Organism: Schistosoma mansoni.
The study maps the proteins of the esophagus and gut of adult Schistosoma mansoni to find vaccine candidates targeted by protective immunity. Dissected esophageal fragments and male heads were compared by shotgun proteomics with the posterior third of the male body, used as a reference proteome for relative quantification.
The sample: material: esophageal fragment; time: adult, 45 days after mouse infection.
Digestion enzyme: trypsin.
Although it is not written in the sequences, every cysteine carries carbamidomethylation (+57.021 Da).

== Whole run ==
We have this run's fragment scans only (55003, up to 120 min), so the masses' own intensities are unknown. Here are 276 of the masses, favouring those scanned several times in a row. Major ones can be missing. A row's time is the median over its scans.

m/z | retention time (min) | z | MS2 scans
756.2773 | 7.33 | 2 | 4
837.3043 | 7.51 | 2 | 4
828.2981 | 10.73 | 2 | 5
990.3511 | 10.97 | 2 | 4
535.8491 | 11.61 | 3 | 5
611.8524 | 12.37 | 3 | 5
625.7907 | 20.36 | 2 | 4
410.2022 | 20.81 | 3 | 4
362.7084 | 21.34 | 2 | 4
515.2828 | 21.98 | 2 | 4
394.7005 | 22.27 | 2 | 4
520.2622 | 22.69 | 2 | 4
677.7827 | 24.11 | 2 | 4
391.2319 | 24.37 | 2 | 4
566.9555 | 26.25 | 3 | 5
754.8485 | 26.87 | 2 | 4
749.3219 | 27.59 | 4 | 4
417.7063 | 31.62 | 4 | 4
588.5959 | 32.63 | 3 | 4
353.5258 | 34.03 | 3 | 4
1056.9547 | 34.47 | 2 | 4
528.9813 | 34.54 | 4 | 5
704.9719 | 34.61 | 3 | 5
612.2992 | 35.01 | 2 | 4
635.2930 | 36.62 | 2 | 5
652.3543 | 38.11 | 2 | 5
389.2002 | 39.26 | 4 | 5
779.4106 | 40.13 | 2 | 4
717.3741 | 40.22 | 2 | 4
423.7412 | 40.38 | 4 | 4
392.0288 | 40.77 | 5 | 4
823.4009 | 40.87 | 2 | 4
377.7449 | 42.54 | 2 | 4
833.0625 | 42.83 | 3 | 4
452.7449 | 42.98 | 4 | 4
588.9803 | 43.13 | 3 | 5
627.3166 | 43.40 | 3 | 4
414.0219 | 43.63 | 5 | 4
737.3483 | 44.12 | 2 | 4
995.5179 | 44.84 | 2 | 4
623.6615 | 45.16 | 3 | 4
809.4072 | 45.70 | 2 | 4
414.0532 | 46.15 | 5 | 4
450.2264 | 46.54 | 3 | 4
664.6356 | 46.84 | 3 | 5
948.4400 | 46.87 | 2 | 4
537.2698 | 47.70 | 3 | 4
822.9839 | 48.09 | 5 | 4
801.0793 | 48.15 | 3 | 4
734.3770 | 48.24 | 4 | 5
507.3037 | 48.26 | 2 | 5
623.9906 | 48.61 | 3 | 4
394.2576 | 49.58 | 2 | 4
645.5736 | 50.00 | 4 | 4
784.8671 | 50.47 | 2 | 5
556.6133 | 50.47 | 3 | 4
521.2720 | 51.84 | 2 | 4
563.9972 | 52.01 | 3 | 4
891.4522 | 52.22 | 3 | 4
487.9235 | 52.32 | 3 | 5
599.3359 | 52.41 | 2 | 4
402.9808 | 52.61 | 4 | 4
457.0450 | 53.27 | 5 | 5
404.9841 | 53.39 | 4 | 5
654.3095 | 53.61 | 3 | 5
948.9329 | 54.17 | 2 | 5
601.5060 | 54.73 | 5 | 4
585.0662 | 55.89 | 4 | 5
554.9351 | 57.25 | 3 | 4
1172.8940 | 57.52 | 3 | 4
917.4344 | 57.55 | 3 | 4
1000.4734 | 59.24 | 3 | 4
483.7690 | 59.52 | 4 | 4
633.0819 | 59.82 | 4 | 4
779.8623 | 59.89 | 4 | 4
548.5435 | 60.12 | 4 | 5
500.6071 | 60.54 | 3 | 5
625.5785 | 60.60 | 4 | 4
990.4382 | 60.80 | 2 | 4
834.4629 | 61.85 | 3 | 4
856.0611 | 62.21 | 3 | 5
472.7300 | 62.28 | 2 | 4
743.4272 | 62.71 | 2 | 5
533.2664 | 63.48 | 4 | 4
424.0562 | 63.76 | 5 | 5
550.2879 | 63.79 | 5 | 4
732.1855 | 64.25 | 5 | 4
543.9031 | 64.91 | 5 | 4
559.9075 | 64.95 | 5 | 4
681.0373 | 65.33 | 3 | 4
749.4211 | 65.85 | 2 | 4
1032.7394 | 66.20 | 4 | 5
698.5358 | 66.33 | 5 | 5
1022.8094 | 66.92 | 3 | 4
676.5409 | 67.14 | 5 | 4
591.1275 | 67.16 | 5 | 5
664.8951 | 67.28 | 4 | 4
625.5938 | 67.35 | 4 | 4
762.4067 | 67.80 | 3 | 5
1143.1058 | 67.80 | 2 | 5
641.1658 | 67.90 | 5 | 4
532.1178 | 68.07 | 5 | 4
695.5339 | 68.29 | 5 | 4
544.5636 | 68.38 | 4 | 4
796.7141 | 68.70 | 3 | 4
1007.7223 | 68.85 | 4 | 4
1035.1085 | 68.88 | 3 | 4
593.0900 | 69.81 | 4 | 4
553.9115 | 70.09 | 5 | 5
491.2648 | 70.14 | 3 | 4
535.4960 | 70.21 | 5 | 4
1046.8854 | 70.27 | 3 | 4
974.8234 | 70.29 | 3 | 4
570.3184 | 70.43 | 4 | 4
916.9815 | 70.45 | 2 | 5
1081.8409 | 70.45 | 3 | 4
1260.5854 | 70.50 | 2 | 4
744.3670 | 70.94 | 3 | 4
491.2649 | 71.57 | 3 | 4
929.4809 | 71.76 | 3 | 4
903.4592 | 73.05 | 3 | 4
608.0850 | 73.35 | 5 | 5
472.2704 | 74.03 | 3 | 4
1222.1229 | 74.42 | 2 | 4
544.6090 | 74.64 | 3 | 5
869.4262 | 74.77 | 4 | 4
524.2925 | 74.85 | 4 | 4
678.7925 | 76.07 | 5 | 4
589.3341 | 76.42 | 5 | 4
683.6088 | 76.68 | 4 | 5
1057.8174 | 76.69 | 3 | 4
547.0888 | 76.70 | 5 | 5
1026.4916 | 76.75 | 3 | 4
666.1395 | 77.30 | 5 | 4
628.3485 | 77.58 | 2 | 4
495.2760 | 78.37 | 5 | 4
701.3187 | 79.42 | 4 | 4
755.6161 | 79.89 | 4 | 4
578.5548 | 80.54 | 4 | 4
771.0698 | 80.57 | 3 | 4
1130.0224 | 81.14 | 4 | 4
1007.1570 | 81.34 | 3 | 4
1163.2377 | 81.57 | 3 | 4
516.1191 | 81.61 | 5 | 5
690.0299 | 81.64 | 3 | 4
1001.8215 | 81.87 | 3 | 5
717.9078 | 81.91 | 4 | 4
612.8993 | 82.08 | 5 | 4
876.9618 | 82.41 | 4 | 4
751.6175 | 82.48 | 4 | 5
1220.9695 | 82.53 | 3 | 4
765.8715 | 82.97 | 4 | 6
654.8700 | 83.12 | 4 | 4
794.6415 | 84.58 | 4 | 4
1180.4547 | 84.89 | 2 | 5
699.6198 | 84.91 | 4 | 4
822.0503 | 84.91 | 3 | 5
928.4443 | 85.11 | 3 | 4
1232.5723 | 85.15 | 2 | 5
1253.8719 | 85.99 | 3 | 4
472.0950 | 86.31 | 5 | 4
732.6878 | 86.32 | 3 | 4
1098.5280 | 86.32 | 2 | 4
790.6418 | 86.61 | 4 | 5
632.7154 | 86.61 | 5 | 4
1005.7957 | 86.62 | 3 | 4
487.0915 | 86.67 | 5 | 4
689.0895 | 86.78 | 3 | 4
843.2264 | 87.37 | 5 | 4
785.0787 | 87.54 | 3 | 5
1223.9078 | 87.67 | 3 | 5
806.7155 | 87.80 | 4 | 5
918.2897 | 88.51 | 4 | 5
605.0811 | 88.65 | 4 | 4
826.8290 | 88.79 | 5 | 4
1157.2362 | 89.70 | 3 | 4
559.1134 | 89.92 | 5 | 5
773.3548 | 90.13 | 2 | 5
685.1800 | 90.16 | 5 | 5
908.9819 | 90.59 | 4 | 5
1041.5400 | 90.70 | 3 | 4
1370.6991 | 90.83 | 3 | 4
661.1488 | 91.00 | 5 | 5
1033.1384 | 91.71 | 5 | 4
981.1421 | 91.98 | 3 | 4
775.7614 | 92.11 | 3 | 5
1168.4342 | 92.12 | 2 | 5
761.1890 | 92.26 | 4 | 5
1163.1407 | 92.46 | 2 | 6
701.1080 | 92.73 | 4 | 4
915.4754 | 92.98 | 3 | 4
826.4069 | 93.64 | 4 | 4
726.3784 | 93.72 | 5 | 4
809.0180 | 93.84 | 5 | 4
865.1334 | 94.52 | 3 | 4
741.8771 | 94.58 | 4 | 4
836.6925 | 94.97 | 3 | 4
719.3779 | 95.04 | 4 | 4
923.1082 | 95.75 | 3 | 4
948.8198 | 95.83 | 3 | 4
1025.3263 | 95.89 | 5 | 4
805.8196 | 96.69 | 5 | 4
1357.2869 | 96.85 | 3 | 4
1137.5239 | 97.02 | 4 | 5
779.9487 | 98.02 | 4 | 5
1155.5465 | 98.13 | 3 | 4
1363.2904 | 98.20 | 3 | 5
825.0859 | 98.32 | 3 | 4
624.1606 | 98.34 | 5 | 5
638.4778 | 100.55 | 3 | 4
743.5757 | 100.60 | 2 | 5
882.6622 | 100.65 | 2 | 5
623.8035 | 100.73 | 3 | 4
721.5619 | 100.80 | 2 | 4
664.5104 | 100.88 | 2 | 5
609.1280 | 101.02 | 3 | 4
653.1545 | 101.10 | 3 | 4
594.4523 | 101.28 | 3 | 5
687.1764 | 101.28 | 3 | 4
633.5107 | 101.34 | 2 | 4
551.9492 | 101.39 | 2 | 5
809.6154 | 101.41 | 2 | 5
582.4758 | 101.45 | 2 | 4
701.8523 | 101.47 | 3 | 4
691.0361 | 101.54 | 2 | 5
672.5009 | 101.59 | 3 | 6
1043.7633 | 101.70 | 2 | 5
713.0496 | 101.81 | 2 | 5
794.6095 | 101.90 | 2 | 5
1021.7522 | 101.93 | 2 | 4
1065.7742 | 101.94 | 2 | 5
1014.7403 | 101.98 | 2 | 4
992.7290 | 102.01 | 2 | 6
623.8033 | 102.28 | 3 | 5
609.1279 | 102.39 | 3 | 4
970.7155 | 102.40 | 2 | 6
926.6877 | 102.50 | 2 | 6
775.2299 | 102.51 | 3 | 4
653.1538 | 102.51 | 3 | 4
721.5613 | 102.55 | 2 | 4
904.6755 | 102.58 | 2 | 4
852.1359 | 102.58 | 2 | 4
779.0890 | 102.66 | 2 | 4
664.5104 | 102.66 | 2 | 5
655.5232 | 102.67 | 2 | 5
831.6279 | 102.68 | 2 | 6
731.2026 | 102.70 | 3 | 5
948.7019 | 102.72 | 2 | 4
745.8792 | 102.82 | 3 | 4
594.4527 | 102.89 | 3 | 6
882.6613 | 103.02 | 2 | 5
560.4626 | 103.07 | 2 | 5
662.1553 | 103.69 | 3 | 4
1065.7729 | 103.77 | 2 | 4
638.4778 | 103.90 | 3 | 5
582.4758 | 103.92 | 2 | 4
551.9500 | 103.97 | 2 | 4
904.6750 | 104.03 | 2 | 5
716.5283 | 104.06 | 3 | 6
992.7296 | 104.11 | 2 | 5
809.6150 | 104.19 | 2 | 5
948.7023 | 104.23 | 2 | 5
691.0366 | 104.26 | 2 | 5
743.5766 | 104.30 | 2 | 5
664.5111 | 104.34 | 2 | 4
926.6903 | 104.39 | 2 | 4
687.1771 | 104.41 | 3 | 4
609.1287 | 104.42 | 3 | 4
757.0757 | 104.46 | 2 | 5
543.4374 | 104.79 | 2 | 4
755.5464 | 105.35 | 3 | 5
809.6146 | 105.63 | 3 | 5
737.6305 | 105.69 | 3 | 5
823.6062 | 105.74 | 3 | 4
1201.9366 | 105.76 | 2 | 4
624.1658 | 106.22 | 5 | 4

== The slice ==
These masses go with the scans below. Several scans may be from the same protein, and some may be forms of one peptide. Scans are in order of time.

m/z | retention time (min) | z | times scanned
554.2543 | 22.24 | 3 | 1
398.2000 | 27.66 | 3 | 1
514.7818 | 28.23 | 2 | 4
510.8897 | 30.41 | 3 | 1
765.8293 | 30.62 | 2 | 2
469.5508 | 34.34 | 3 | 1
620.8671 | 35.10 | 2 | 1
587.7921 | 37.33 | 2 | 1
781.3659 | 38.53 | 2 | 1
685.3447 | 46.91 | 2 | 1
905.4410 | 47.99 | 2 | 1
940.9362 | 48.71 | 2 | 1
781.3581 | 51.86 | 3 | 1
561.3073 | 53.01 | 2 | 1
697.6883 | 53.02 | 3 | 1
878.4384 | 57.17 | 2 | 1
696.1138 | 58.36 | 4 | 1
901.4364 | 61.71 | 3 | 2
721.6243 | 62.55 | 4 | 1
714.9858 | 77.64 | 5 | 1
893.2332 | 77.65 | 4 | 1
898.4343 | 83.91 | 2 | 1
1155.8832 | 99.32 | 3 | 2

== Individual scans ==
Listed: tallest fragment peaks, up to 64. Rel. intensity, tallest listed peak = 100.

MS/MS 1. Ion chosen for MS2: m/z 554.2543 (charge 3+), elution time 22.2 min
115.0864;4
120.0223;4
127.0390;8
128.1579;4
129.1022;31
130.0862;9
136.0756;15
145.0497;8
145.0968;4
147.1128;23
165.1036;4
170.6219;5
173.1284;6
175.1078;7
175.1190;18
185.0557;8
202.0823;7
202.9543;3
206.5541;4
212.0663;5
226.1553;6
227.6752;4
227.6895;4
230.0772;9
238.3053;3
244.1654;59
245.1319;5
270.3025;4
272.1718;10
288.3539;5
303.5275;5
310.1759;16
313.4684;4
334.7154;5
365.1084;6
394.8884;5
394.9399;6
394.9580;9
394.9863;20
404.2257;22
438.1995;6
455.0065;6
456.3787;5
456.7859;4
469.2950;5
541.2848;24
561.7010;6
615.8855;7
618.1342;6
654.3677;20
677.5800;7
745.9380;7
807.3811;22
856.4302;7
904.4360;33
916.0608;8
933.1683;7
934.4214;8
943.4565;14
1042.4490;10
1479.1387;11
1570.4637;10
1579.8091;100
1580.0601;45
Interpreted peaks:
| m/z | ion |
|---|---|
| 175.12 | y_1 |
| 404.23 | y_4 |
| 541.28 | y_5 |
| 654.37 | y_6 |
| 856.43 | y_8 |
| 943.46 | y_9 |
| 230.08 | b_2 |
| 212.07 | b_2-H2O |
| 202.08 | a_2 |
Proposed peptide: DNSTVNSSSDLHAGTR
Confidence: highly likely
From: Formin binding protein and related proteins (A0A3Q0KHD4)

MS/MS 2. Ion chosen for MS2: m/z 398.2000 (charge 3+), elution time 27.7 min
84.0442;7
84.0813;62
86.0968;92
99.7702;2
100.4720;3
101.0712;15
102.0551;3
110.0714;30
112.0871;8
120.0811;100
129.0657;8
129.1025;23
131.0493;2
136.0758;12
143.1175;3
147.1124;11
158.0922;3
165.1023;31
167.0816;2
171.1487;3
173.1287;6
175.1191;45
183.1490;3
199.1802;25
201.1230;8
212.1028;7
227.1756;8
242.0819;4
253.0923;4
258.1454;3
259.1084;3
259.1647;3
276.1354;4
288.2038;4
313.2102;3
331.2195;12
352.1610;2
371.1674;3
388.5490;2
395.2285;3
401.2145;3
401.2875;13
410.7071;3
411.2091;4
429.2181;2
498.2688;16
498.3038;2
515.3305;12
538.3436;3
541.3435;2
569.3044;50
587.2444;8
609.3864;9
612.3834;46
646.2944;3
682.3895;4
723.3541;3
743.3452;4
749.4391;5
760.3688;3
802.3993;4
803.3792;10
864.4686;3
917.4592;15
Interpreted peaks:
| m/z | ion |
|---|---|
| 175.12 | y_1 |
| 331.22 | y_2 |
| 723.35 | y_5 |
| 410.71 | y_6++ |
| 917.46 | y_7 |
| 276.14 | b_2 |
| 158.09 | y_1-NH3 |
| 313.21 | y_2-H2O |
| 429.22 | y_3-NH3 |
| 802.40 | y_6-H2O |
| 803.38 | y_6-NH3 |
| 259.11 | b_2-NH3 |
| 587.24 | internal PPNYD |
| 646.29 | internal PNYDR |
| 743.35 | internal PPNYDR |
| 84.04 | Q-NH3 immonium |
| 101.07 | Q immonium |
| 112.09 | R-NH3 immonium |
| 120.08 | F immonium |
| 136.08 | Y immonium |
Proposed peptide: FQPPNYDRR
Confidence: almost certain
From: C2H2-type domain-containing protein (A0A5K4F108)
Further peaks fit a co-eluting peptide: KVVDHPNIIR (3+, m/z 397.57): y_2 288.20, y_3 401.29, y_4 515.33, y_5 612.38, y_6 749.44, y_7 864.47

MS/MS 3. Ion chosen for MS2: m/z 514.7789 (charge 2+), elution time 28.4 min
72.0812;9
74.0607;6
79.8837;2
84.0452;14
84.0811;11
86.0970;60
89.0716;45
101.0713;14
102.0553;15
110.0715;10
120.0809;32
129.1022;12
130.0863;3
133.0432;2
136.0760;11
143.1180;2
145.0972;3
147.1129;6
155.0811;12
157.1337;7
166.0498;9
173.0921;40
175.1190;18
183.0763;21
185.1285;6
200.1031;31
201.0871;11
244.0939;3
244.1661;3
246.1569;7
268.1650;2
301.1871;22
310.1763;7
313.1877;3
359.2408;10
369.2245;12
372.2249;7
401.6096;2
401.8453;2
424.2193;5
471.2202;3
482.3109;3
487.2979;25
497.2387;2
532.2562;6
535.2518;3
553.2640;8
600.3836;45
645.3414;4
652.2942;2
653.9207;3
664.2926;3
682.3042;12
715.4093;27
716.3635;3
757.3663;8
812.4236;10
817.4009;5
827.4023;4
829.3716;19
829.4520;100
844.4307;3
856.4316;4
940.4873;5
Interpreted peaks:
| m/z | ion |
|---|---|
| 175.12 | y_1 |
| 246.16 | y_2 |
| 359.24 | y_3 |
| 487.30 | y_4 |
| 600.38 | y_5 |
| 715.41 | y_6 |
| 829.45 | y_7 |
| 200.10 | b_2 |
| 812.42 | y_7-NH3 |
| 940.49 | y_8-NH3 |
| 183.08 | b_2-NH3 |
| 471.22 | internal QNDI |
| 84.05 | Q-NH3 immonium |
| 86.10 | L/I immonium |
| 101.07 | Q immonium |
Proposed peptide: AQNDIQLAR
Confidence: almost certain
From: Formin binding protein and related proteins (A0A3Q0KHD4)
Further peaks fit a co-eluting peptide: IAQAICAPGK (2+, m/z 514.78): y_1 147.11, b_2 185.13, y_3 301.19, b_3 313.19, y_4 372.22, y_5 532.26, y_6 645.34, y_8 844.43

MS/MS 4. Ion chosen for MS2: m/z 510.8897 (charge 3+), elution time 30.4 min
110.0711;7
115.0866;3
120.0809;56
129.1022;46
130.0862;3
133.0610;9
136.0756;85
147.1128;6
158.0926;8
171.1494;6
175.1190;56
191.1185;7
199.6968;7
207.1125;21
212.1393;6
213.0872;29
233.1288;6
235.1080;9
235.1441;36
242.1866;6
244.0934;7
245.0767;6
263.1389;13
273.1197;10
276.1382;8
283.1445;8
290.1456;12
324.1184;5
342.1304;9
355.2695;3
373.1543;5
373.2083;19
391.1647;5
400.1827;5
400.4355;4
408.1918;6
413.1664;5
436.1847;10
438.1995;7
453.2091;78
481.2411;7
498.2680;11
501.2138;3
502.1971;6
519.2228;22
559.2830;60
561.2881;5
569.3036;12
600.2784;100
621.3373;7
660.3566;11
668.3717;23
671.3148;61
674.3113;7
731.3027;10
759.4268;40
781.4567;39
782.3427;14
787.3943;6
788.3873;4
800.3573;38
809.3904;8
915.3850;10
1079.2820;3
Interpreted peaks:
| m/z | ion |
|---|---|
| 175.12 | y_1 |
| 290.15 | y_2 |
| 453.21 | y_3 |
| 600.28 | y_4 |
| 671.31 | y_5 |
| 800.36 | y_6 |
| 915.39 | y_7 |
| 276.14 | b_2 |
| 391.16 | b_3 |
| 519.22 | b_4 |
| 731.30 | b_6 |
| 158.09 | y_1-NH3 |
| 273.12 | y_2-NH3 |
| 436.18 | y_3-NH3 |
| 782.34 | y_6-H2O |
| 212.14 | b_2-CH4SO |
| 373.15 | b_3-H2O |
| 501.21 | b_4-H2O |
| 502.20 | b_4-NH3 |
| 213.09 | internal PD |
| 244.09 | internal DQ |
| 245.08 | internal DE |
| 324.12 | internal PDE-H2O |
| 342.13 | internal PDE |
| 413.17 | internal PDEA |
| 120.08 | F immonium |
| 136.08 | Y immonium |
Proposed peptide: M[+15.9949]KDQPDEAFYDR
Confidence: almost certain
From: Lipoprotein (A0A5K4FEB9)
Further peaks fit a co-eluting peptide: IKIVAPPER (2+, m/z 511.82): b_2 242.19, b_3 355.27, y_4 498.27, y_5 569.30, y_6 668.37, y_7 781.46

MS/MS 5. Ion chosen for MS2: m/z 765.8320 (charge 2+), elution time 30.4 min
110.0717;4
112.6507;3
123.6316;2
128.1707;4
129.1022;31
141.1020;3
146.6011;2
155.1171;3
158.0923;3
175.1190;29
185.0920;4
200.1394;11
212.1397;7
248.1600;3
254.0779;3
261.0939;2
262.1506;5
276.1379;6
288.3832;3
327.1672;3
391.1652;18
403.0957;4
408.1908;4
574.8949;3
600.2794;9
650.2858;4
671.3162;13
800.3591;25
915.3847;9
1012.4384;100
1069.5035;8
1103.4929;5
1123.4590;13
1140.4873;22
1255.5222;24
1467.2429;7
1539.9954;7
The same neutral mass as scan 4, in a different charge state and at about the same time. The peaks in common include that scan's b_2, b_3, y_1, y_4, y_5, y_6 and y_7.
Interpreted peaks:
| m/z | ion |
|---|---|
| 175.12 | y_1 |
| 600.28 | y_4 |
| 671.32 | y_5 |
| 800.36 | y_6 |
| 915.38 | y_7 |
| 1012.44 | y_8 |
| 1140.49 | y_9 |
| 1255.52 | y_10 |
| 276.14 | b_2 |
| 391.17 | b_3 |
| 158.09 | y_1-NH3 |
| 212.14 | b_2-CH4SO |
| 327.17 | b_3-CH4SO |
Proposed peptide: M[+15.9949]KDQPDEAFYDR
Confidence: almost certain
From: Lipoprotein (A0A5K4FEB9)

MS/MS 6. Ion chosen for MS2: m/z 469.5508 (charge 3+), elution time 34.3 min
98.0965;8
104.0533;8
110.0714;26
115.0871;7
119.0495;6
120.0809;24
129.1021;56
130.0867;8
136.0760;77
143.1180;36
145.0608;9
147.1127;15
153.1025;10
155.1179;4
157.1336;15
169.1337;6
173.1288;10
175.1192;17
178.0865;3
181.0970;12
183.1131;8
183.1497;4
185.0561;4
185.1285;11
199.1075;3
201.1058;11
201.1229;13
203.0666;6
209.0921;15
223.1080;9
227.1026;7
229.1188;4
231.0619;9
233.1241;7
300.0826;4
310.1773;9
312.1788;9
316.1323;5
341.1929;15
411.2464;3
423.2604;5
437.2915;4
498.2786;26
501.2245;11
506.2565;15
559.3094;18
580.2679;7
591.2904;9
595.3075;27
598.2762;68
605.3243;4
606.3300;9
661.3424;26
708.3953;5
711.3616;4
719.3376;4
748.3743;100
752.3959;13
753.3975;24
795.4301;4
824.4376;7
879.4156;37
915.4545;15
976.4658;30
Interpreted peaks:
| m/z | ion |
|---|---|
| 175.12 | y_1 |
| 312.18 | y_2 |
| 411.25 | y_3 |
| 498.28 | y_4 |
| 661.34 | y_5 |
| 748.37 | y_6 |
| 879.42 | y_7 |
| 976.47 | y_8 |
| 229.12 | b_2 |
| 201.12 | a_2 |
| 316.13 | internal SPM |
| 104.05 | M immonium |
| 110.07 | H immonium |
| 136.08 | Y immonium |
Proposed peptide: IDDSPMSYSVHR
Confidence: almost certain
From: C2H2-type domain-containing protein (A0A5K4F108)

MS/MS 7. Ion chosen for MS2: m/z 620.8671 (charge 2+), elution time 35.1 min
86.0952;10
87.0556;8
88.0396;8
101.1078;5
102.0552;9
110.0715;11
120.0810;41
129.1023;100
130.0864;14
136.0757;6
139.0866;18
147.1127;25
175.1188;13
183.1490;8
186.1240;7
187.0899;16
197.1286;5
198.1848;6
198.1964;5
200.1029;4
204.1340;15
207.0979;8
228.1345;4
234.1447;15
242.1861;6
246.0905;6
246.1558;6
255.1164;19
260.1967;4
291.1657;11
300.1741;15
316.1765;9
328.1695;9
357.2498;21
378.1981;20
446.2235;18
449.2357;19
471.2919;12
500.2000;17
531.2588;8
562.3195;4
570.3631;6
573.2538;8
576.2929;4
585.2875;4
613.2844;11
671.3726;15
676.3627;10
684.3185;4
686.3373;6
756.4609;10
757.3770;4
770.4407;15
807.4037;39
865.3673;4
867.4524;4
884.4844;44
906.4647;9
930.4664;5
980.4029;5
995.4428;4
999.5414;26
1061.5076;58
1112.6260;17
Interpreted peaks:
| m/z | ion |
|---|---|
| 147.11 | y_1 |
| 260.20 | y_2 |
| 357.25 | y_3 |
| 471.29 | y_4 |
| 570.36 | y_5 |
| 756.46 | y_7 |
| 999.54 | y_9 |
| 1112.63 | y_10 |
| 242.19 | b_2 |
| 671.37 | b_6 |
| 770.44 | b_7 |
| 884.48 | b_8 |
| 129.10 | y_1-H2O |
| 130.09 | y_1-NH3 |
| 867.45 | b_8-NH3 |
| 101.11 | a_1 |
| 86.10 | L/I immonium |
| 87.06 | N immonium |
| 102.06 | E immonium |
Proposed peptide: KLNESVVNPLK
Confidence: almost certain
From: Formin binding protein and related proteins (A0A3Q0KHD4)

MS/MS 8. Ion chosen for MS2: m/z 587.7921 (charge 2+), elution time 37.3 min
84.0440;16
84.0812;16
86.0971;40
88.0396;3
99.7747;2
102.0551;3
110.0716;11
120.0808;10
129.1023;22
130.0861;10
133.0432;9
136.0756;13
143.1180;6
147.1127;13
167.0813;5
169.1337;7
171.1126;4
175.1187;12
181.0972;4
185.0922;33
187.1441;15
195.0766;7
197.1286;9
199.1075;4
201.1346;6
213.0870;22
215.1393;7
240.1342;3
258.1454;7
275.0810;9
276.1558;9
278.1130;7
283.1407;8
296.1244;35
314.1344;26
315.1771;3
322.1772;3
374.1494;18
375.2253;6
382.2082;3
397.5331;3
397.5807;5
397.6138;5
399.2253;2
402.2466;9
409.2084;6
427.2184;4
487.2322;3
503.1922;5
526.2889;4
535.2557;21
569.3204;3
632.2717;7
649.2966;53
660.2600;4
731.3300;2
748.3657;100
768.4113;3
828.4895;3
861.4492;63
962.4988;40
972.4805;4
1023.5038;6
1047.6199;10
Interpreted peaks:
| m/z | ion |
|---|---|
| 147.11 | y_1 |
| 276.16 | y_2 |
| 375.23 | y_3 |
| 535.26 | y_4 |
| 649.30 | y_5 |
| 748.37 | y_6 |
| 861.45 | y_7 |
| 962.50 | y_8 |
| 213.09 | b_2 |
| 314.13 | b_3 |
| 427.22 | b_4 |
| 526.29 | b_5 |
| 129.10 | y_1-H2O |
| 130.09 | y_1-NH3 |
| 258.15 | y_2-H2O |
| 632.27 | y_5-NH3 |
| 195.08 | b_2-H2O |
| 296.12 | b_3-H2O |
| 409.21 | b_4-H2O |
| 88.04 | a_1 |
| 185.09 | a_2 |
| 399.23 | a_4 |
| 171.11 | internal PT-CO |
| 181.10 | internal PT-H2O |
| 187.14 | internal TL-CO |
| 197.13 | internal TL-H2O |
| 199.11 | internal PT |
| 215.14 | internal TL |
| 275.08 | internal NC |
| 374.15 | internal VNC |
| 487.23 | internal LVNC |
| 503.19 | internal NCVE |
| 84.04 | E-H2O immonium |
| 84.08 | K-NH3 immonium |
| 86.10 | L/I immonium |
| 102.06 | E immonium |
| 133.04 | C(cam) immonium |
Proposed peptide: DPTLVNCVEK
Confidence: almost certain
From: NDK domain-containing protein (G4V6P7)

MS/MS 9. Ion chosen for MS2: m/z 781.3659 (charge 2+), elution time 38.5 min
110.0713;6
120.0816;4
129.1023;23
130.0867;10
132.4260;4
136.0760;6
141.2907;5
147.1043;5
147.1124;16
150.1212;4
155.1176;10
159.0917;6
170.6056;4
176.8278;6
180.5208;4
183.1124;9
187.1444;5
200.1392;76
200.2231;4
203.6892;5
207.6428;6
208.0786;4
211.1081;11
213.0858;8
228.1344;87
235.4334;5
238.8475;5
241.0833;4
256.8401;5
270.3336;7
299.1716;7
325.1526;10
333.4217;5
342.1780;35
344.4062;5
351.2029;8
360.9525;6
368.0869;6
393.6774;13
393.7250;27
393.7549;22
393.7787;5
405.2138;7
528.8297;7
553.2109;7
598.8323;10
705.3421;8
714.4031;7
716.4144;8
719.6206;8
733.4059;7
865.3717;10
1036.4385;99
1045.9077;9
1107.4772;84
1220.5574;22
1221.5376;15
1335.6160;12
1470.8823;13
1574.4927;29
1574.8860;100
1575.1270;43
Interpreted peaks:
| m/z | ion |
|---|---|
| 147.11 | y_1 |
| 705.34 | y_6 |
| 865.37 | y_7 |
| 1036.44 | y_9 |
| 1107.48 | y_10 |
| 1220.56 | y_11 |
| 228.13 | b_2 |
| 342.18 | b_3 |
| 129.10 | y_1-H2O |
| 130.09 | y_1-NH3 |
| 211.11 | b_2-NH3 |
| 325.15 | b_3-NH3 |
| 200.14 | a_2 |
| 299.17 | internal NLA |
Proposed peptide: NLNLAGNCSNDELK
Confidence: almost certain
From: Cell polarity protein (A0A3Q0KRM4)

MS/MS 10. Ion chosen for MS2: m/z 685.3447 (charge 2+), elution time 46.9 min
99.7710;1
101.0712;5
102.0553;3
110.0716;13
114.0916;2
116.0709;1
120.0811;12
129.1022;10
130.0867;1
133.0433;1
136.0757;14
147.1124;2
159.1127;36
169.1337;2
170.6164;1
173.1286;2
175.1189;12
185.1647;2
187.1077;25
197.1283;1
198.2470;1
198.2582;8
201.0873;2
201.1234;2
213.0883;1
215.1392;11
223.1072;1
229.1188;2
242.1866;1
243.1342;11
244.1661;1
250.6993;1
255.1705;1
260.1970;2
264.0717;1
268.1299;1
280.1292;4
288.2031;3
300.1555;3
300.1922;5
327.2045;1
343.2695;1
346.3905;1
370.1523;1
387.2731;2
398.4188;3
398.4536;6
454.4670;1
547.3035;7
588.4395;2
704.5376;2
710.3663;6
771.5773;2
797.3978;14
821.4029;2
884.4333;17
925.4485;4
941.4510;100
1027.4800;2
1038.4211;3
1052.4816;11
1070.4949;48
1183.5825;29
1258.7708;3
Interpreted peaks:
| m/z | ion |
|---|---|
| 175.12 | y_1 |
| 288.20 | y_2 |
| 387.27 | y_3 |
| 547.30 | y_4 |
| 710.37 | y_5 |
| 797.40 | y_6 |
| 884.43 | y_7 |
| 941.45 | y_8 |
| 1070.49 | y_9 |
| 1183.58 | y_10 |
| 187.11 | b_2 |
| 300.19 | b_3 |
| 1052.48 | y_9-H2O |
| 159.11 | a_2 |
| 215.14 | internal LE-CO |
| 243.13 | internal LE |
| 300.16 | internal LEG |
| 102.06 | E immonium |
| 133.04 | C(cam) immonium |
| 136.08 | Y immonium |
Proposed peptide: SVLEGSSYCVLR
Confidence: almost certain
From: NAD(+) kinase (A0A3Q0KJE1)

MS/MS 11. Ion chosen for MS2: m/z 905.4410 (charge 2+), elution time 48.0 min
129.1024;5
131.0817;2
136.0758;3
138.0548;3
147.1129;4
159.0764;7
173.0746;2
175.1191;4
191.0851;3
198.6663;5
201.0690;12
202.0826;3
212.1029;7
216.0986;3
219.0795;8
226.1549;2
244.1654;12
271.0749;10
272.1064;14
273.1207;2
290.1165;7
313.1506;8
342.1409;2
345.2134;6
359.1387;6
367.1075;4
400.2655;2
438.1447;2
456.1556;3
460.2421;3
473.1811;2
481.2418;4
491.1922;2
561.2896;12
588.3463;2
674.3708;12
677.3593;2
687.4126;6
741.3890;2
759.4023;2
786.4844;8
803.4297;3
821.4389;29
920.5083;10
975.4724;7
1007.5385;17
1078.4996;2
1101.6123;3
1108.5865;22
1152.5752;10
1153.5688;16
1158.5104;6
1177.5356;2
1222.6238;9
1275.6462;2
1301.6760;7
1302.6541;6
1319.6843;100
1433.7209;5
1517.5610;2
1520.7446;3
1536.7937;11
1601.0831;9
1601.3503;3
Interpreted peaks:
| m/z | ion |
|---|---|
| 147.11 | y_1 |
| 244.17 | y_2 |
| 345.21 | y_3 |
| 460.24 | y_4 |
| 561.29 | y_5 |
| 674.37 | y_6 |
| 821.44 | y_7 |
| 920.51 | y_8 |
| 1007.54 | y_9 |
| 1108.59 | y_10 |
| 1222.62 | y_11 |
| 1319.68 | y_12 |
| 1433.72 | y_13 |
| 1520.74 | y_14 |
| 219.08 | b_2 |
| 290.12 | b_3 |
| 491.19 | b_5 |
| 129.10 | y_1-H2O |
| 226.15 | y_2-H2O |
| 803.43 | y_7-H2O |
| 1301.68 | y_12-H2O |
| 1302.65 | y_12-NH3 |
| 201.07 | b_2-H2O |
| 272.11 | b_3-H2O |
| 359.14 | b_4-H2O |
| 473.18 | b_5-H2O |
| 191.09 | a_2 |
| 131.08 | internal SA-CO |
| 159.08 | internal SA |
| 202.08 | internal SN |
| 212.10 | internal NP |
| 216.10 | internal NT |
| 273.12 | internal ASN |
| 313.15 | internal PNT |
Proposed peptide: MSASNPNTSVFLTDTPK
Confidence: almost certain
From: Tryptophan--tRNA ligase, cytoplasmic (G4VC69)

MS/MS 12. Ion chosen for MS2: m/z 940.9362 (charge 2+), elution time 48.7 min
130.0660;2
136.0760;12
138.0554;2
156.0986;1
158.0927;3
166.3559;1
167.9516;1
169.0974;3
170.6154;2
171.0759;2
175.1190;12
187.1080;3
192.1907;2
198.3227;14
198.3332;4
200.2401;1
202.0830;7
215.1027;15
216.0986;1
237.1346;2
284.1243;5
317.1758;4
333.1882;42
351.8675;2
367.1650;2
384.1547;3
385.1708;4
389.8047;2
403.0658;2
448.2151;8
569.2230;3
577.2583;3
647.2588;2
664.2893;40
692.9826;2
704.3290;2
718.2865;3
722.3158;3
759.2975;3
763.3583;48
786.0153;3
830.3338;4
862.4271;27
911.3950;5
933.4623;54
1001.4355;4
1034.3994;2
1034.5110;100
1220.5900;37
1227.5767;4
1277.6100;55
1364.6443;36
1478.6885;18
Interpreted peaks:
| m/z | ion |
|---|---|
| 175.12 | y_1 |
| 333.19 | y_3 |
| 448.22 | y_4 |
| 577.26 | y_5 |
| 664.29 | y_6 |
| 763.36 | y_7 |
| 862.43 | y_8 |
| 933.46 | y_9 |
| 1034.51 | y_10 |
| 1220.59 | y_11 |
| 1277.61 | y_12 |
| 1364.64 | y_13 |
| 1478.69 | y_14 |
| 215.10 | b_2 |
| 158.09 | y_1-NH3 |
| 647.26 | y_6-NH3 |
| 284.12 | b_3-H2O |
| 385.17 | b_4-H2O |
| 830.33 | b_8-NH3 |
| 1001.44 | b_10-H2O |
| 187.11 | a_2 |
| 202.08 | internal NS |
| 216.10 | internal TN |
Proposed peptide: VDSTNSGWTAVVSEDGTR
Confidence: almost certain
From: Formin binding protein and related proteins (A0A3Q0KHD4)

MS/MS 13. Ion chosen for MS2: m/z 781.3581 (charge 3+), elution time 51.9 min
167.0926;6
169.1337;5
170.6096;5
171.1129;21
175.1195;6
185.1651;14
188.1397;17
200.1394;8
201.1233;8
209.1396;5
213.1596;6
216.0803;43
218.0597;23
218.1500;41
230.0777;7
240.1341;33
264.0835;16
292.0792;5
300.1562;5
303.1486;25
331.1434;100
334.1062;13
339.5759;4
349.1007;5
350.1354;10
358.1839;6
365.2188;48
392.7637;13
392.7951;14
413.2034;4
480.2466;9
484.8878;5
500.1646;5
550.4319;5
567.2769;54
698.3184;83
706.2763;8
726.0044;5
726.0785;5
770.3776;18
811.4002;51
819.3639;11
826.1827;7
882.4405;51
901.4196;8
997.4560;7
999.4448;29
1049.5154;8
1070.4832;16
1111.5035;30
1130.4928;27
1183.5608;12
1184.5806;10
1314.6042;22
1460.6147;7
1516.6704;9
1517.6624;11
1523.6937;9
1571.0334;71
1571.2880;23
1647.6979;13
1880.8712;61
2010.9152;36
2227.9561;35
Interpreted peaks:
| m/z | ion |
|---|---|
| 218.15 | y_2 |
| 365.22 | y_3 |
| 480.25 | y_4 |
| 567.28 | y_5 |
| 698.32 | y_6 |
| 811.40 | y_7 |
| 882.44 | y_8 |
| 997.46 | y_9 |
| 1111.50 | y_10 |
| 1523.69 | y_14 |
| 1880.87 | y_18 |
| 171.11 | b_2 |
| 331.14 | b_3 |
| 819.36 | b_8 |
| 1460.61 | b_14 |
| 200.14 | y_2-H2O |
| 201.12 | y_2-NH3 |
| 303.15 | a_3 |
| 218.06 | internal GC |
| 230.08 | internal DN |
| 264.08 | internal CM-CO |
| 292.08 | internal CM |
| 300.16 | internal DAL |
| 334.11 | internal MSD |
| 349.10 | internal GCM |
| 350.14 | internal SDF |
| 358.18 | internal GSGR |
| 413.20 | internal PVTD |
Proposed peptide: LGCMGSGRPVTDNDALMSDFAK
Confidence: almost certain
From: NDK domain-containing protein (G4V6P7)

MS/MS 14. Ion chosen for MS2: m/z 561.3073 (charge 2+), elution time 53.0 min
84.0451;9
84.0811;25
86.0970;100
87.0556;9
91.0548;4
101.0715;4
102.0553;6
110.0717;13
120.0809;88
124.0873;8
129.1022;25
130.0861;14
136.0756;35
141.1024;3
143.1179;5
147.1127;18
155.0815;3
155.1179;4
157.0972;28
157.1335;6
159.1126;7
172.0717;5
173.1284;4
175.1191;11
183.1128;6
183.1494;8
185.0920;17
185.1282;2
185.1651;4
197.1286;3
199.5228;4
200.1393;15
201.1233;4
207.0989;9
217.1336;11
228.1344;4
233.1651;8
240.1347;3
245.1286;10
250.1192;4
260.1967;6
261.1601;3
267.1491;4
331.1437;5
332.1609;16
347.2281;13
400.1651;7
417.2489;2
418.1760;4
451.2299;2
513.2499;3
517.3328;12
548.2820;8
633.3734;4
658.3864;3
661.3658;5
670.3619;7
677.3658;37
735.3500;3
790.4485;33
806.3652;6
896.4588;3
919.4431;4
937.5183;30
Interpreted peaks:
| m/z | ion |
|---|---|
| 147.11 | y_1 |
| 260.20 | y_2 |
| 347.23 | y_3 |
| 517.33 | y_5 |
| 677.37 | y_6 |
| 790.45 | y_7 |
| 937.52 | y_8 |
| 185.09 | b_2 |
| 332.16 | b_3 |
| 129.10 | y_1-H2O |
| 130.09 | y_1-NH3 |
| 157.10 | a_2 |
| 173.13 | internal IS-CO |
| 183.11 | internal IS-H2O |
| 201.12 | internal IS |
| 217.13 | internal PF-CO |
| 233.17 | internal FI-CO |
| 245.13 | internal PF |
| 261.16 | internal FI |
| 331.14 | internal ICG |
| 418.18 | internal CGIS |
| 84.08 | K-NH3 immonium |
| 86.10 | L/I immonium |
| 120.08 | F immonium |
Proposed peptide: SPFICGISIK
Confidence: almost certain
From: Formin binding protein and related proteins (A0A3Q0KHD4)

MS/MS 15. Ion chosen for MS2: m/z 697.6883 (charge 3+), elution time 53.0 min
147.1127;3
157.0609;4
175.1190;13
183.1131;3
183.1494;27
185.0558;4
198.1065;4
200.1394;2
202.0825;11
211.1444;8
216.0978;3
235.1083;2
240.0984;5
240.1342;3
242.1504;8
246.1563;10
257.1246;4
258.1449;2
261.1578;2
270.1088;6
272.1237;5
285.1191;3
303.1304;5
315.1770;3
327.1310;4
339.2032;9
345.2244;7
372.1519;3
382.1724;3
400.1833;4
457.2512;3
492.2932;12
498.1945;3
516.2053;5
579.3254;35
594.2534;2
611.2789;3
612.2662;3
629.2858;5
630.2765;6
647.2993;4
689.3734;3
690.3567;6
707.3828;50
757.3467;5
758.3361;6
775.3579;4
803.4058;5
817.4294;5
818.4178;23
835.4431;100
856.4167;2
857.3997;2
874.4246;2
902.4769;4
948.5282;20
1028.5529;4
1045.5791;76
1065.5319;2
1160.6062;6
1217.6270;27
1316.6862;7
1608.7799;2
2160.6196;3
Interpreted peaks:
| m/z | ion |
|---|---|
| 147.11 | y_1 |
| 492.29 | y_4 |
| 1045.58 | y_9 |
| 240.10 | b_2 |
| 327.13 | b_3 |
| 612.27 | b_5 |
| 1028.55 | y_9-NH3 |
| 594.25 | b_5-H2O |
Proposed peptide: [-17.0265]-QQSREFSLSNRVSPTIMK
Confidence: highly likely
From: phosphatidylinositol-3,5-bisphosphate 3-phosphatase (G4VEX3)

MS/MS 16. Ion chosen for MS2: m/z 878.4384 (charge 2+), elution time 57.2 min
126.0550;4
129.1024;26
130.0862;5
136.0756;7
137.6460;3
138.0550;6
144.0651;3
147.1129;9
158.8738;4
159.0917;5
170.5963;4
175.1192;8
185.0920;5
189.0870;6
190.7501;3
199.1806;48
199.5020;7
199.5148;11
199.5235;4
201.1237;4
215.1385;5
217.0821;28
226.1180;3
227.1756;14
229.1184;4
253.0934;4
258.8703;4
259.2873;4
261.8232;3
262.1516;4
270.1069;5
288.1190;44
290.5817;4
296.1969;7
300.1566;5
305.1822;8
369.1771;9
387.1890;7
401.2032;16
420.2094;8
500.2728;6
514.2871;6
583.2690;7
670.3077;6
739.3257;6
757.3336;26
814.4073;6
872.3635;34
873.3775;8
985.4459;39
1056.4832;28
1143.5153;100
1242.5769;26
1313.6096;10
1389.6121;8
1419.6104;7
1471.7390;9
Interpreted peaks:
| m/z | ion |
|---|---|
| 147.11 | y_1 |
| 305.18 | y_3 |
| 420.21 | y_4 |
| 583.27 | y_5 |
| 670.31 | y_6 |
| 757.33 | y_7 |
| 872.36 | y_8 |
| 985.45 | y_9 |
| 1056.48 | y_10 |
| 1143.52 | y_11 |
| 1242.58 | y_12 |
| 1313.61 | y_13 |
| 227.18 | b_2 |
| 514.29 | b_5 |
| 129.10 | y_1-H2O |
| 130.09 | y_1-NH3 |
| 201.12 | y_2-NH3 |
| 739.33 | y_7-H2O |
| 296.20 | b_3-H2O |
| 199.18 | a_2 |
| 189.09 | internal SE-CO |
| 217.08 | internal SE |
| 229.12 | internal LD |
| 270.11 | internal SEA-H2O |
| 288.12 | internal SEA |
| 300.16 | internal EAV |
| 387.19 | internal SEAV |
| 401.20 | internal ISEA |
| 136.08 | Y immonium |
Proposed peptide: LISEAVSALDSSYDSAK
Confidence: almost certain
From: Formin binding protein and related proteins (A0A3Q0KHD4)

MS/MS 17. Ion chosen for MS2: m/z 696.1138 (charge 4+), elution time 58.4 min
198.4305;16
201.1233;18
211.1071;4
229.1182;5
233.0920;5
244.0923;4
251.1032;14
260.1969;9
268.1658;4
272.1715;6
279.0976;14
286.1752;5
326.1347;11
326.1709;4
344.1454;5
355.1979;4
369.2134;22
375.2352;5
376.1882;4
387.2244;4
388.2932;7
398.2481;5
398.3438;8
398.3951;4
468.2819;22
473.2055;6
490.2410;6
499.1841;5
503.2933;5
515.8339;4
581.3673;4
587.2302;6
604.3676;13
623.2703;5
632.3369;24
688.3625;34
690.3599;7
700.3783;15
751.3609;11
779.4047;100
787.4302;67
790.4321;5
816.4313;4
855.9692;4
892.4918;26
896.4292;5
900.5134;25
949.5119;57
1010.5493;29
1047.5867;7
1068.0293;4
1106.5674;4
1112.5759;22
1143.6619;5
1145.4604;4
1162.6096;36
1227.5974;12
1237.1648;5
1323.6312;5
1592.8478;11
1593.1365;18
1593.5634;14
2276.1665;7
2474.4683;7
Interpreted peaks:
| m/z | ion |
|---|---|
| 260.20 | y_2 |
| 388.29 | y_3 |
| 604.37 | y_5 |
| 1010.55 | y_9 |
| 286.18 | b_3 |
| 387.22 | b_4 |
| 268.17 | b_3-H2O |
| 369.21 | b_4-H2O |
| 468.28 | b_5-H2O |
| 581.37 | b_6-H2O |
Proposed peptide: TALTVLGGEDDPIDFARPPPDTDKLK
Confidence: highly likely
From: NDK domain-containing protein (G4V6P7)
Further peaks fit a co-eluting peptide: YDYGIFEQSIR (2+, m/z 695.84): b_2 279.10, y_3 375.24, b_4 499.18, y_4 503.29, y_5 632.34, y_6 779.40, y_7 892.49, y_8 949.51, y_9 1112.58, y_10 1227.60

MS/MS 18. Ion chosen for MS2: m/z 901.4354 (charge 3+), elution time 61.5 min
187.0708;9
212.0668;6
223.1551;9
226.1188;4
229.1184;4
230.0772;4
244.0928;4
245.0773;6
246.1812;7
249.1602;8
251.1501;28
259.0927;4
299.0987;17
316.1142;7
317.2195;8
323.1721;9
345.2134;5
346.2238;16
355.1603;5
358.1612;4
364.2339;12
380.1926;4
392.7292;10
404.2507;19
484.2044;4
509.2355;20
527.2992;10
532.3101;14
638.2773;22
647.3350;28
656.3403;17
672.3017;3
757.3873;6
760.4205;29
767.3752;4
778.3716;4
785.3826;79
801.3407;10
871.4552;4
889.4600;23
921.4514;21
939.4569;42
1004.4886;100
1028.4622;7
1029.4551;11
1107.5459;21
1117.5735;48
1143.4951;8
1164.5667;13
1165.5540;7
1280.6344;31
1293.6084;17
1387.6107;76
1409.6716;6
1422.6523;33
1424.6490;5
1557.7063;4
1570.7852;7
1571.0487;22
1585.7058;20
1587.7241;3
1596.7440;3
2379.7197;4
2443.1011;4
Interpreted peaks:
| m/z | ion |
|---|---|
| 246.18 | y_2 |
| 317.22 | y_3 |
| 404.25 | y_4 |
| 532.31 | y_5 |
| 647.34 | y_6 |
| 760.42 | y_7 |
| 889.46 | y_8 |
| 1004.49 | y_9 |
| 1117.57 | y_10 |
| 1280.63 | y_11 |
| 1409.67 | y_12 |
| 251.15 | b_2 |
| 364.23 | b_3 |
| 527.30 | b_4 |
| 656.34 | b_5 |
| 785.38 | b_6 |
| 939.46 | b_8 |
| 1107.55 | b_10 |
| 1164.57 | b_11 |
| 1293.61 | b_12 |
| 1422.65 | b_13 |
| 1585.71 | b_14 |
| 871.46 | y_8-H2O |
| 346.22 | b_3-H2O |
| 767.38 | b_6-H2O |
| 921.45 | b_8-H2O |
| 223.16 | a_2 |
| 757.39 | a_6 |
| 187.07 | internal GE |
| 226.12 | internal GPA |
| 229.12 | internal ID |
| 244.09 | internal DQ |
| 245.08 | internal DE |
| 259.09 | internal EE |
| 316.11 | internal GEE |
| 323.17 | internal PGPA |
| 355.16 | internal PAGE |
| 358.16 | internal IDE |
| 380.19 | internal PGPAG |
| 484.20 | internal PAGEE |
| 509.24 | internal PGPAGE |
Proposed peptide: HLLYEEPGPAGEEYIDELDQSAVK
Confidence: almost certain
From: C2H2-type domain-containing protein (A0A5K4F108)

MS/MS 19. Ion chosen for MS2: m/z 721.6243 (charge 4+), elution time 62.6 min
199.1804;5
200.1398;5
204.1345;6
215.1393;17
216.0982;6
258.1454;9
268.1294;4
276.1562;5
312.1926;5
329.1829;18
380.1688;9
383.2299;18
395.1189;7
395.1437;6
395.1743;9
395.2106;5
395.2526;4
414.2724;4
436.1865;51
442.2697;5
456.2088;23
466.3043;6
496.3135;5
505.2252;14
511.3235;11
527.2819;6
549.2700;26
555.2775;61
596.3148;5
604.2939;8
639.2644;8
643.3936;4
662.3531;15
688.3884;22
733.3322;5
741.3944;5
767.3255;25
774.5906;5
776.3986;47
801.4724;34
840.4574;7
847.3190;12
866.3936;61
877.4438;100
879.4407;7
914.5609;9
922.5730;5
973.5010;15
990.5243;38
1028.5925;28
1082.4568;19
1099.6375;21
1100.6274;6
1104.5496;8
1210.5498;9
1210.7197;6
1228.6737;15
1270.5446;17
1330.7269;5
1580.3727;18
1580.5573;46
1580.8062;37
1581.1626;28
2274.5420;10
Interpreted peaks:
| m/z | ion |
|---|---|
| 276.16 | y_2 |
| 436.19 | y_3 |
| 549.27 | y_4 |
| 662.35 | y_5 |
| 776.40 | y_6 |
| 877.44 | y_7 |
| 990.52 | y_8 |
| 380.17 | b_4 |
| 639.26 | b_6 |
| 767.33 | b_7 |
| 866.39 | b_8 |
| 1270.54 | b_12 |
| 258.15 | y_2-H2O |
| 973.50 | y_8-NH3 |
| 216.10 | internal TN |
| 312.19 | internal PTI |
| 329.18 | internal ITN |
| 383.23 | internal PTIA |
| 496.31 | internal PTIAI |
Proposed peptide: GANHMQQVSTSEKPTIAIITNLLCEK
Confidence: highly likely
From: NDK domain-containing protein (G4V6P7)
Further peaks fit a co-eluting peptide: ITEANLLADELIK (2+, m/z 721.91): b_2 215.14, y_6 688.39, y_7 801.47, y_8 914.56, y_9 1028.59, y_10 1099.64, y_11 1228.67

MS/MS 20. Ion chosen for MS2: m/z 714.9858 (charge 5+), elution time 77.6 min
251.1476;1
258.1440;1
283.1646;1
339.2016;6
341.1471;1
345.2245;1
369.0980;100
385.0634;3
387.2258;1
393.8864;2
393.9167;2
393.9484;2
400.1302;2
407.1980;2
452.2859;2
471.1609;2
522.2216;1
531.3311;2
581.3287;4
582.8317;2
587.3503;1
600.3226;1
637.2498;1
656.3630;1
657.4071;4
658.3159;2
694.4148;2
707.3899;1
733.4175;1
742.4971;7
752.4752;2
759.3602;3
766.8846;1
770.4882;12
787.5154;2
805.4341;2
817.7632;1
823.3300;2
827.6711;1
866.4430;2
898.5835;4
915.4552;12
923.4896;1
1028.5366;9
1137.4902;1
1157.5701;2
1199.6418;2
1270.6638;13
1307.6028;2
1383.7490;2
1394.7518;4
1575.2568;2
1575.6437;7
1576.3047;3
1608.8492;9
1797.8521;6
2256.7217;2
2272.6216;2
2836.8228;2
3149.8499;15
Interpreted peaks:
| m/z | ion |
|---|---|
| 658.32 | y_6 |
| 759.36 | y_7 |
| 915.46 | y_9 |
| 1028.54 | y_10 |
| 1157.57 | y_11 |
| 1270.66 | y_12 |
| 1383.75 | y_13 |
| 1608.85 | y_15 |
| 656.36 | b_12++ |
| 1394.75 | b_13-H2O |
| 866.44 | b_16-H2O++ |
| 923.49 | b_17-NH3++ |
| 258.14 | internal GVT |
| 339.20 | internal PQI |
| 387.23 | internal LSSV |
| 452.29 | internal PQIL |
| 581.33 | internal PQILE |
| 694.41 | internal PQILEI |
Proposed peptide: KKPDVDELSSVLTYSSIVPQILEIGVTHEASSK with an M+1 precursor
Confidence: highly likely
From: Formin binding protein and related proteins (A0A3Q0KHD4)

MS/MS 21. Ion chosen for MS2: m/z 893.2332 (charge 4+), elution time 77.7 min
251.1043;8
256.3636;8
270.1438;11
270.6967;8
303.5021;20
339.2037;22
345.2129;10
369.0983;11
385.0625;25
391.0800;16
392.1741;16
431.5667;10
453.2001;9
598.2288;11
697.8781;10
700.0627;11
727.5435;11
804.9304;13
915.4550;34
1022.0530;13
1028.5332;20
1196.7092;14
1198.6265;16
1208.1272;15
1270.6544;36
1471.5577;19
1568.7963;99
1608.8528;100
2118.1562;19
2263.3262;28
Interpreted peaks:
| m/z | ion |
|---|---|
| 915.46 | y_9 |
| 1028.53 | y_10 |
| 1270.65 | y_12 |
| 1608.85 | y_15 |
| 804.93 | y_15++ |
| 1198.63 | b_11 |
| 697.88 | b_13-H2O++ |
| 339.20 | internal PQI |
Proposed peptide: KKPDVDELSSVLTYSSIVPQILEIGVTHEASSK
Confidence: about even
From: Formin binding protein and related proteins (A0A3Q0KHD4), if the peptide is right

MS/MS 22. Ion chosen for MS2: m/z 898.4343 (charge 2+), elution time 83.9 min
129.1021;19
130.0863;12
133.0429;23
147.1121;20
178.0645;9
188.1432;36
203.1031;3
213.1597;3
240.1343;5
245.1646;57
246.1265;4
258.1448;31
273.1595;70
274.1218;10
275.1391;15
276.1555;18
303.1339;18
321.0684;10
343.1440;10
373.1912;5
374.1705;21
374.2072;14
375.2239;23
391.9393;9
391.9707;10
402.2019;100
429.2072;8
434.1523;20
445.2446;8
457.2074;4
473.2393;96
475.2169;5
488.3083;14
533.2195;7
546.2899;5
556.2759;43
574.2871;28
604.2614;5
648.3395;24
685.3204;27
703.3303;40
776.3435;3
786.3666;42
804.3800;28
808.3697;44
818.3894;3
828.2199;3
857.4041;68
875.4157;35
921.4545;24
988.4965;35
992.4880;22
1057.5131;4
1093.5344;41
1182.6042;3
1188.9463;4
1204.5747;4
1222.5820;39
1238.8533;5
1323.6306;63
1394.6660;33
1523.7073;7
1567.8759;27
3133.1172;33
Interpreted peaks:
| m/z | ion |
|---|---|
| 147.11 | y_1 |
| 556.28 | y_4 |
| 808.37 | y_6 |
| 921.45 | y_7 |
| 776.34 | b_6 |
| 875.42 | b_7 |
| 988.50 | b_8 |
| 129.10 | y_1-H2O |
| 130.09 | y_1-NH3 |
| 857.40 | b_7-H2O |
| 429.21 | b_7-H2O++ |
| 1222.58 | b_10-H2O |
Proposed peptide: RPNM[+15.9949]FNVLDHDFFK
Confidence: highly likely
From: Serine/threonine-protein kinase PLK (Q5UES2)

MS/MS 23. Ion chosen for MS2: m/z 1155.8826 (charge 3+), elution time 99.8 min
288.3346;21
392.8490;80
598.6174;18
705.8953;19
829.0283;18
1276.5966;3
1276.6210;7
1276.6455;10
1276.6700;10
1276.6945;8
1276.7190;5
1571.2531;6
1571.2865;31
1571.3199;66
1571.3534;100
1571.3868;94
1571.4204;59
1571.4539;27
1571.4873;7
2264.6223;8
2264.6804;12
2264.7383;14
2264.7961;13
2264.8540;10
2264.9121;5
Interpreted peaks: no assignments
Proposed peptide: no confident match

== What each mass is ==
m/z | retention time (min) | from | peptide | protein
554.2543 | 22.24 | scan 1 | DNSTVNSSSDLHAGTR | Formin binding protein and related proteins (A0A3Q0KHD4)
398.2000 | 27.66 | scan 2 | FQPPNYDRR | C2H2-type domain-containing protein (A0A5K4F108)
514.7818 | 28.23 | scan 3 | AQNDIQLAR | Formin binding protein and related proteins (A0A3Q0KHD4)
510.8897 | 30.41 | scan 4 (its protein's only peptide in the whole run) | M[+15.9949]KDQPDEAFYDR | Lipoprotein (A0A5K4FEB9) (rests on one peptide)
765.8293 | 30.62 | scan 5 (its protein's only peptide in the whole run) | M[+15.9949]KDQPDEAFYDR | Lipoprotein (A0A5K4FEB9) (rests on one peptide)
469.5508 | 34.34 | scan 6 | IDDSPMSYSVHR | C2H2-type domain-containing protein (A0A5K4F108)
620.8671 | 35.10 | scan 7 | KLNESVVNPLK | Formin binding protein and related proteins (A0A3Q0KHD4)
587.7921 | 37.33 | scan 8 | DPTLVNCVEK | NDK domain-containing protein (G4V6P7)
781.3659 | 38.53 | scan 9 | NLNLAGNCSNDELK | Cell polarity protein (A0A3Q0KRM4)
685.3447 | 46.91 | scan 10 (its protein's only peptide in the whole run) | SVLEGSSYCVLR | NAD(+) kinase (A0A3Q0KJE1) (rests on one peptide)
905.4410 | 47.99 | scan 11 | MSASNPNTSVFLTDTPK | Tryptophan--tRNA ligase, cytoplasmic (G4VC69)
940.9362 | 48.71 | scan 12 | VDSTNSGWTAVVSEDGTR | Formin binding protein and related proteins (A0A3Q0KHD4)
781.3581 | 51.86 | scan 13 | LGCMGSGRPVTDNDALMSDFAK | NDK domain-containing protein (G4V6P7)
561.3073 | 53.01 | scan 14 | SPFICGISIK | Formin binding protein and related proteins (A0A3Q0KHD4)
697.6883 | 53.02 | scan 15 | [-17.0265]-QQSREFSLSNRVSPTIMK | phosphatidylinositol-3,5-bisphosphate 3-phosphatase (G4VEX3)
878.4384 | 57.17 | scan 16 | LISEAVSALDSSYDSAK | Formin binding protein and related proteins (A0A3Q0KHD4)
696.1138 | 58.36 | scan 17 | TALTVLGGEDDPIDFARPPPDTDKLK | NDK domain-containing protein (G4V6P7)
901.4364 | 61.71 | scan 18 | HLLYEEPGPAGEEYIDELDQSAVK | C2H2-type domain-containing protein (A0A5K4F108)
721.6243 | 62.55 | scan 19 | GANHMQQVSTSEKPTIAIITNLLCEK | NDK domain-containing protein (G4V6P7)
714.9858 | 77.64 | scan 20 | KKPDVDELSSVLTYSSIVPQILEIGVTHEASSK with an M+1 precursor | Formin binding protein and related proteins (A0A3Q0KHD4)
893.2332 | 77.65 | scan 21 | KKPDVDELSSVLTYSSIVPQILEIGVTHEASSK (uncertain) | Formin binding protein and related proteins (A0A3Q0KHD4), if the peptide is right
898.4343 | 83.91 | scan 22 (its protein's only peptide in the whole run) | RPNM[+15.9949]FNVLDHDFFK | Serine/threonine-protein kinase PLK (Q5UES2) (rests on one peptide)
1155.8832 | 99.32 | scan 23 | unlabelled | -

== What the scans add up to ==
- Scans 1, 3, 7, 12, 14, 16 and 20: 7 peptides of Formin binding protein and related proteins (A0A3Q0KHD4). These scans cover residues 60-103, 158-166, 251-267, 351-360, 502-517 and 549-566 of its 580 residues. Scan 21 may belong here too.
- Scans 2, 6 and 18: 3 peptides of C2H2-type domain-containing protein (A0A5K4F108). These scans cover residues 295-306, 314-322 and 670-693 of its 926 residues.
- Scans 8, 13, 17 and 19: 4 peptides of NDK domain-containing protein (G4V6P7). These scans cover residues 245-270, 427-436, 456-481 and 514-535 of its 606 residues.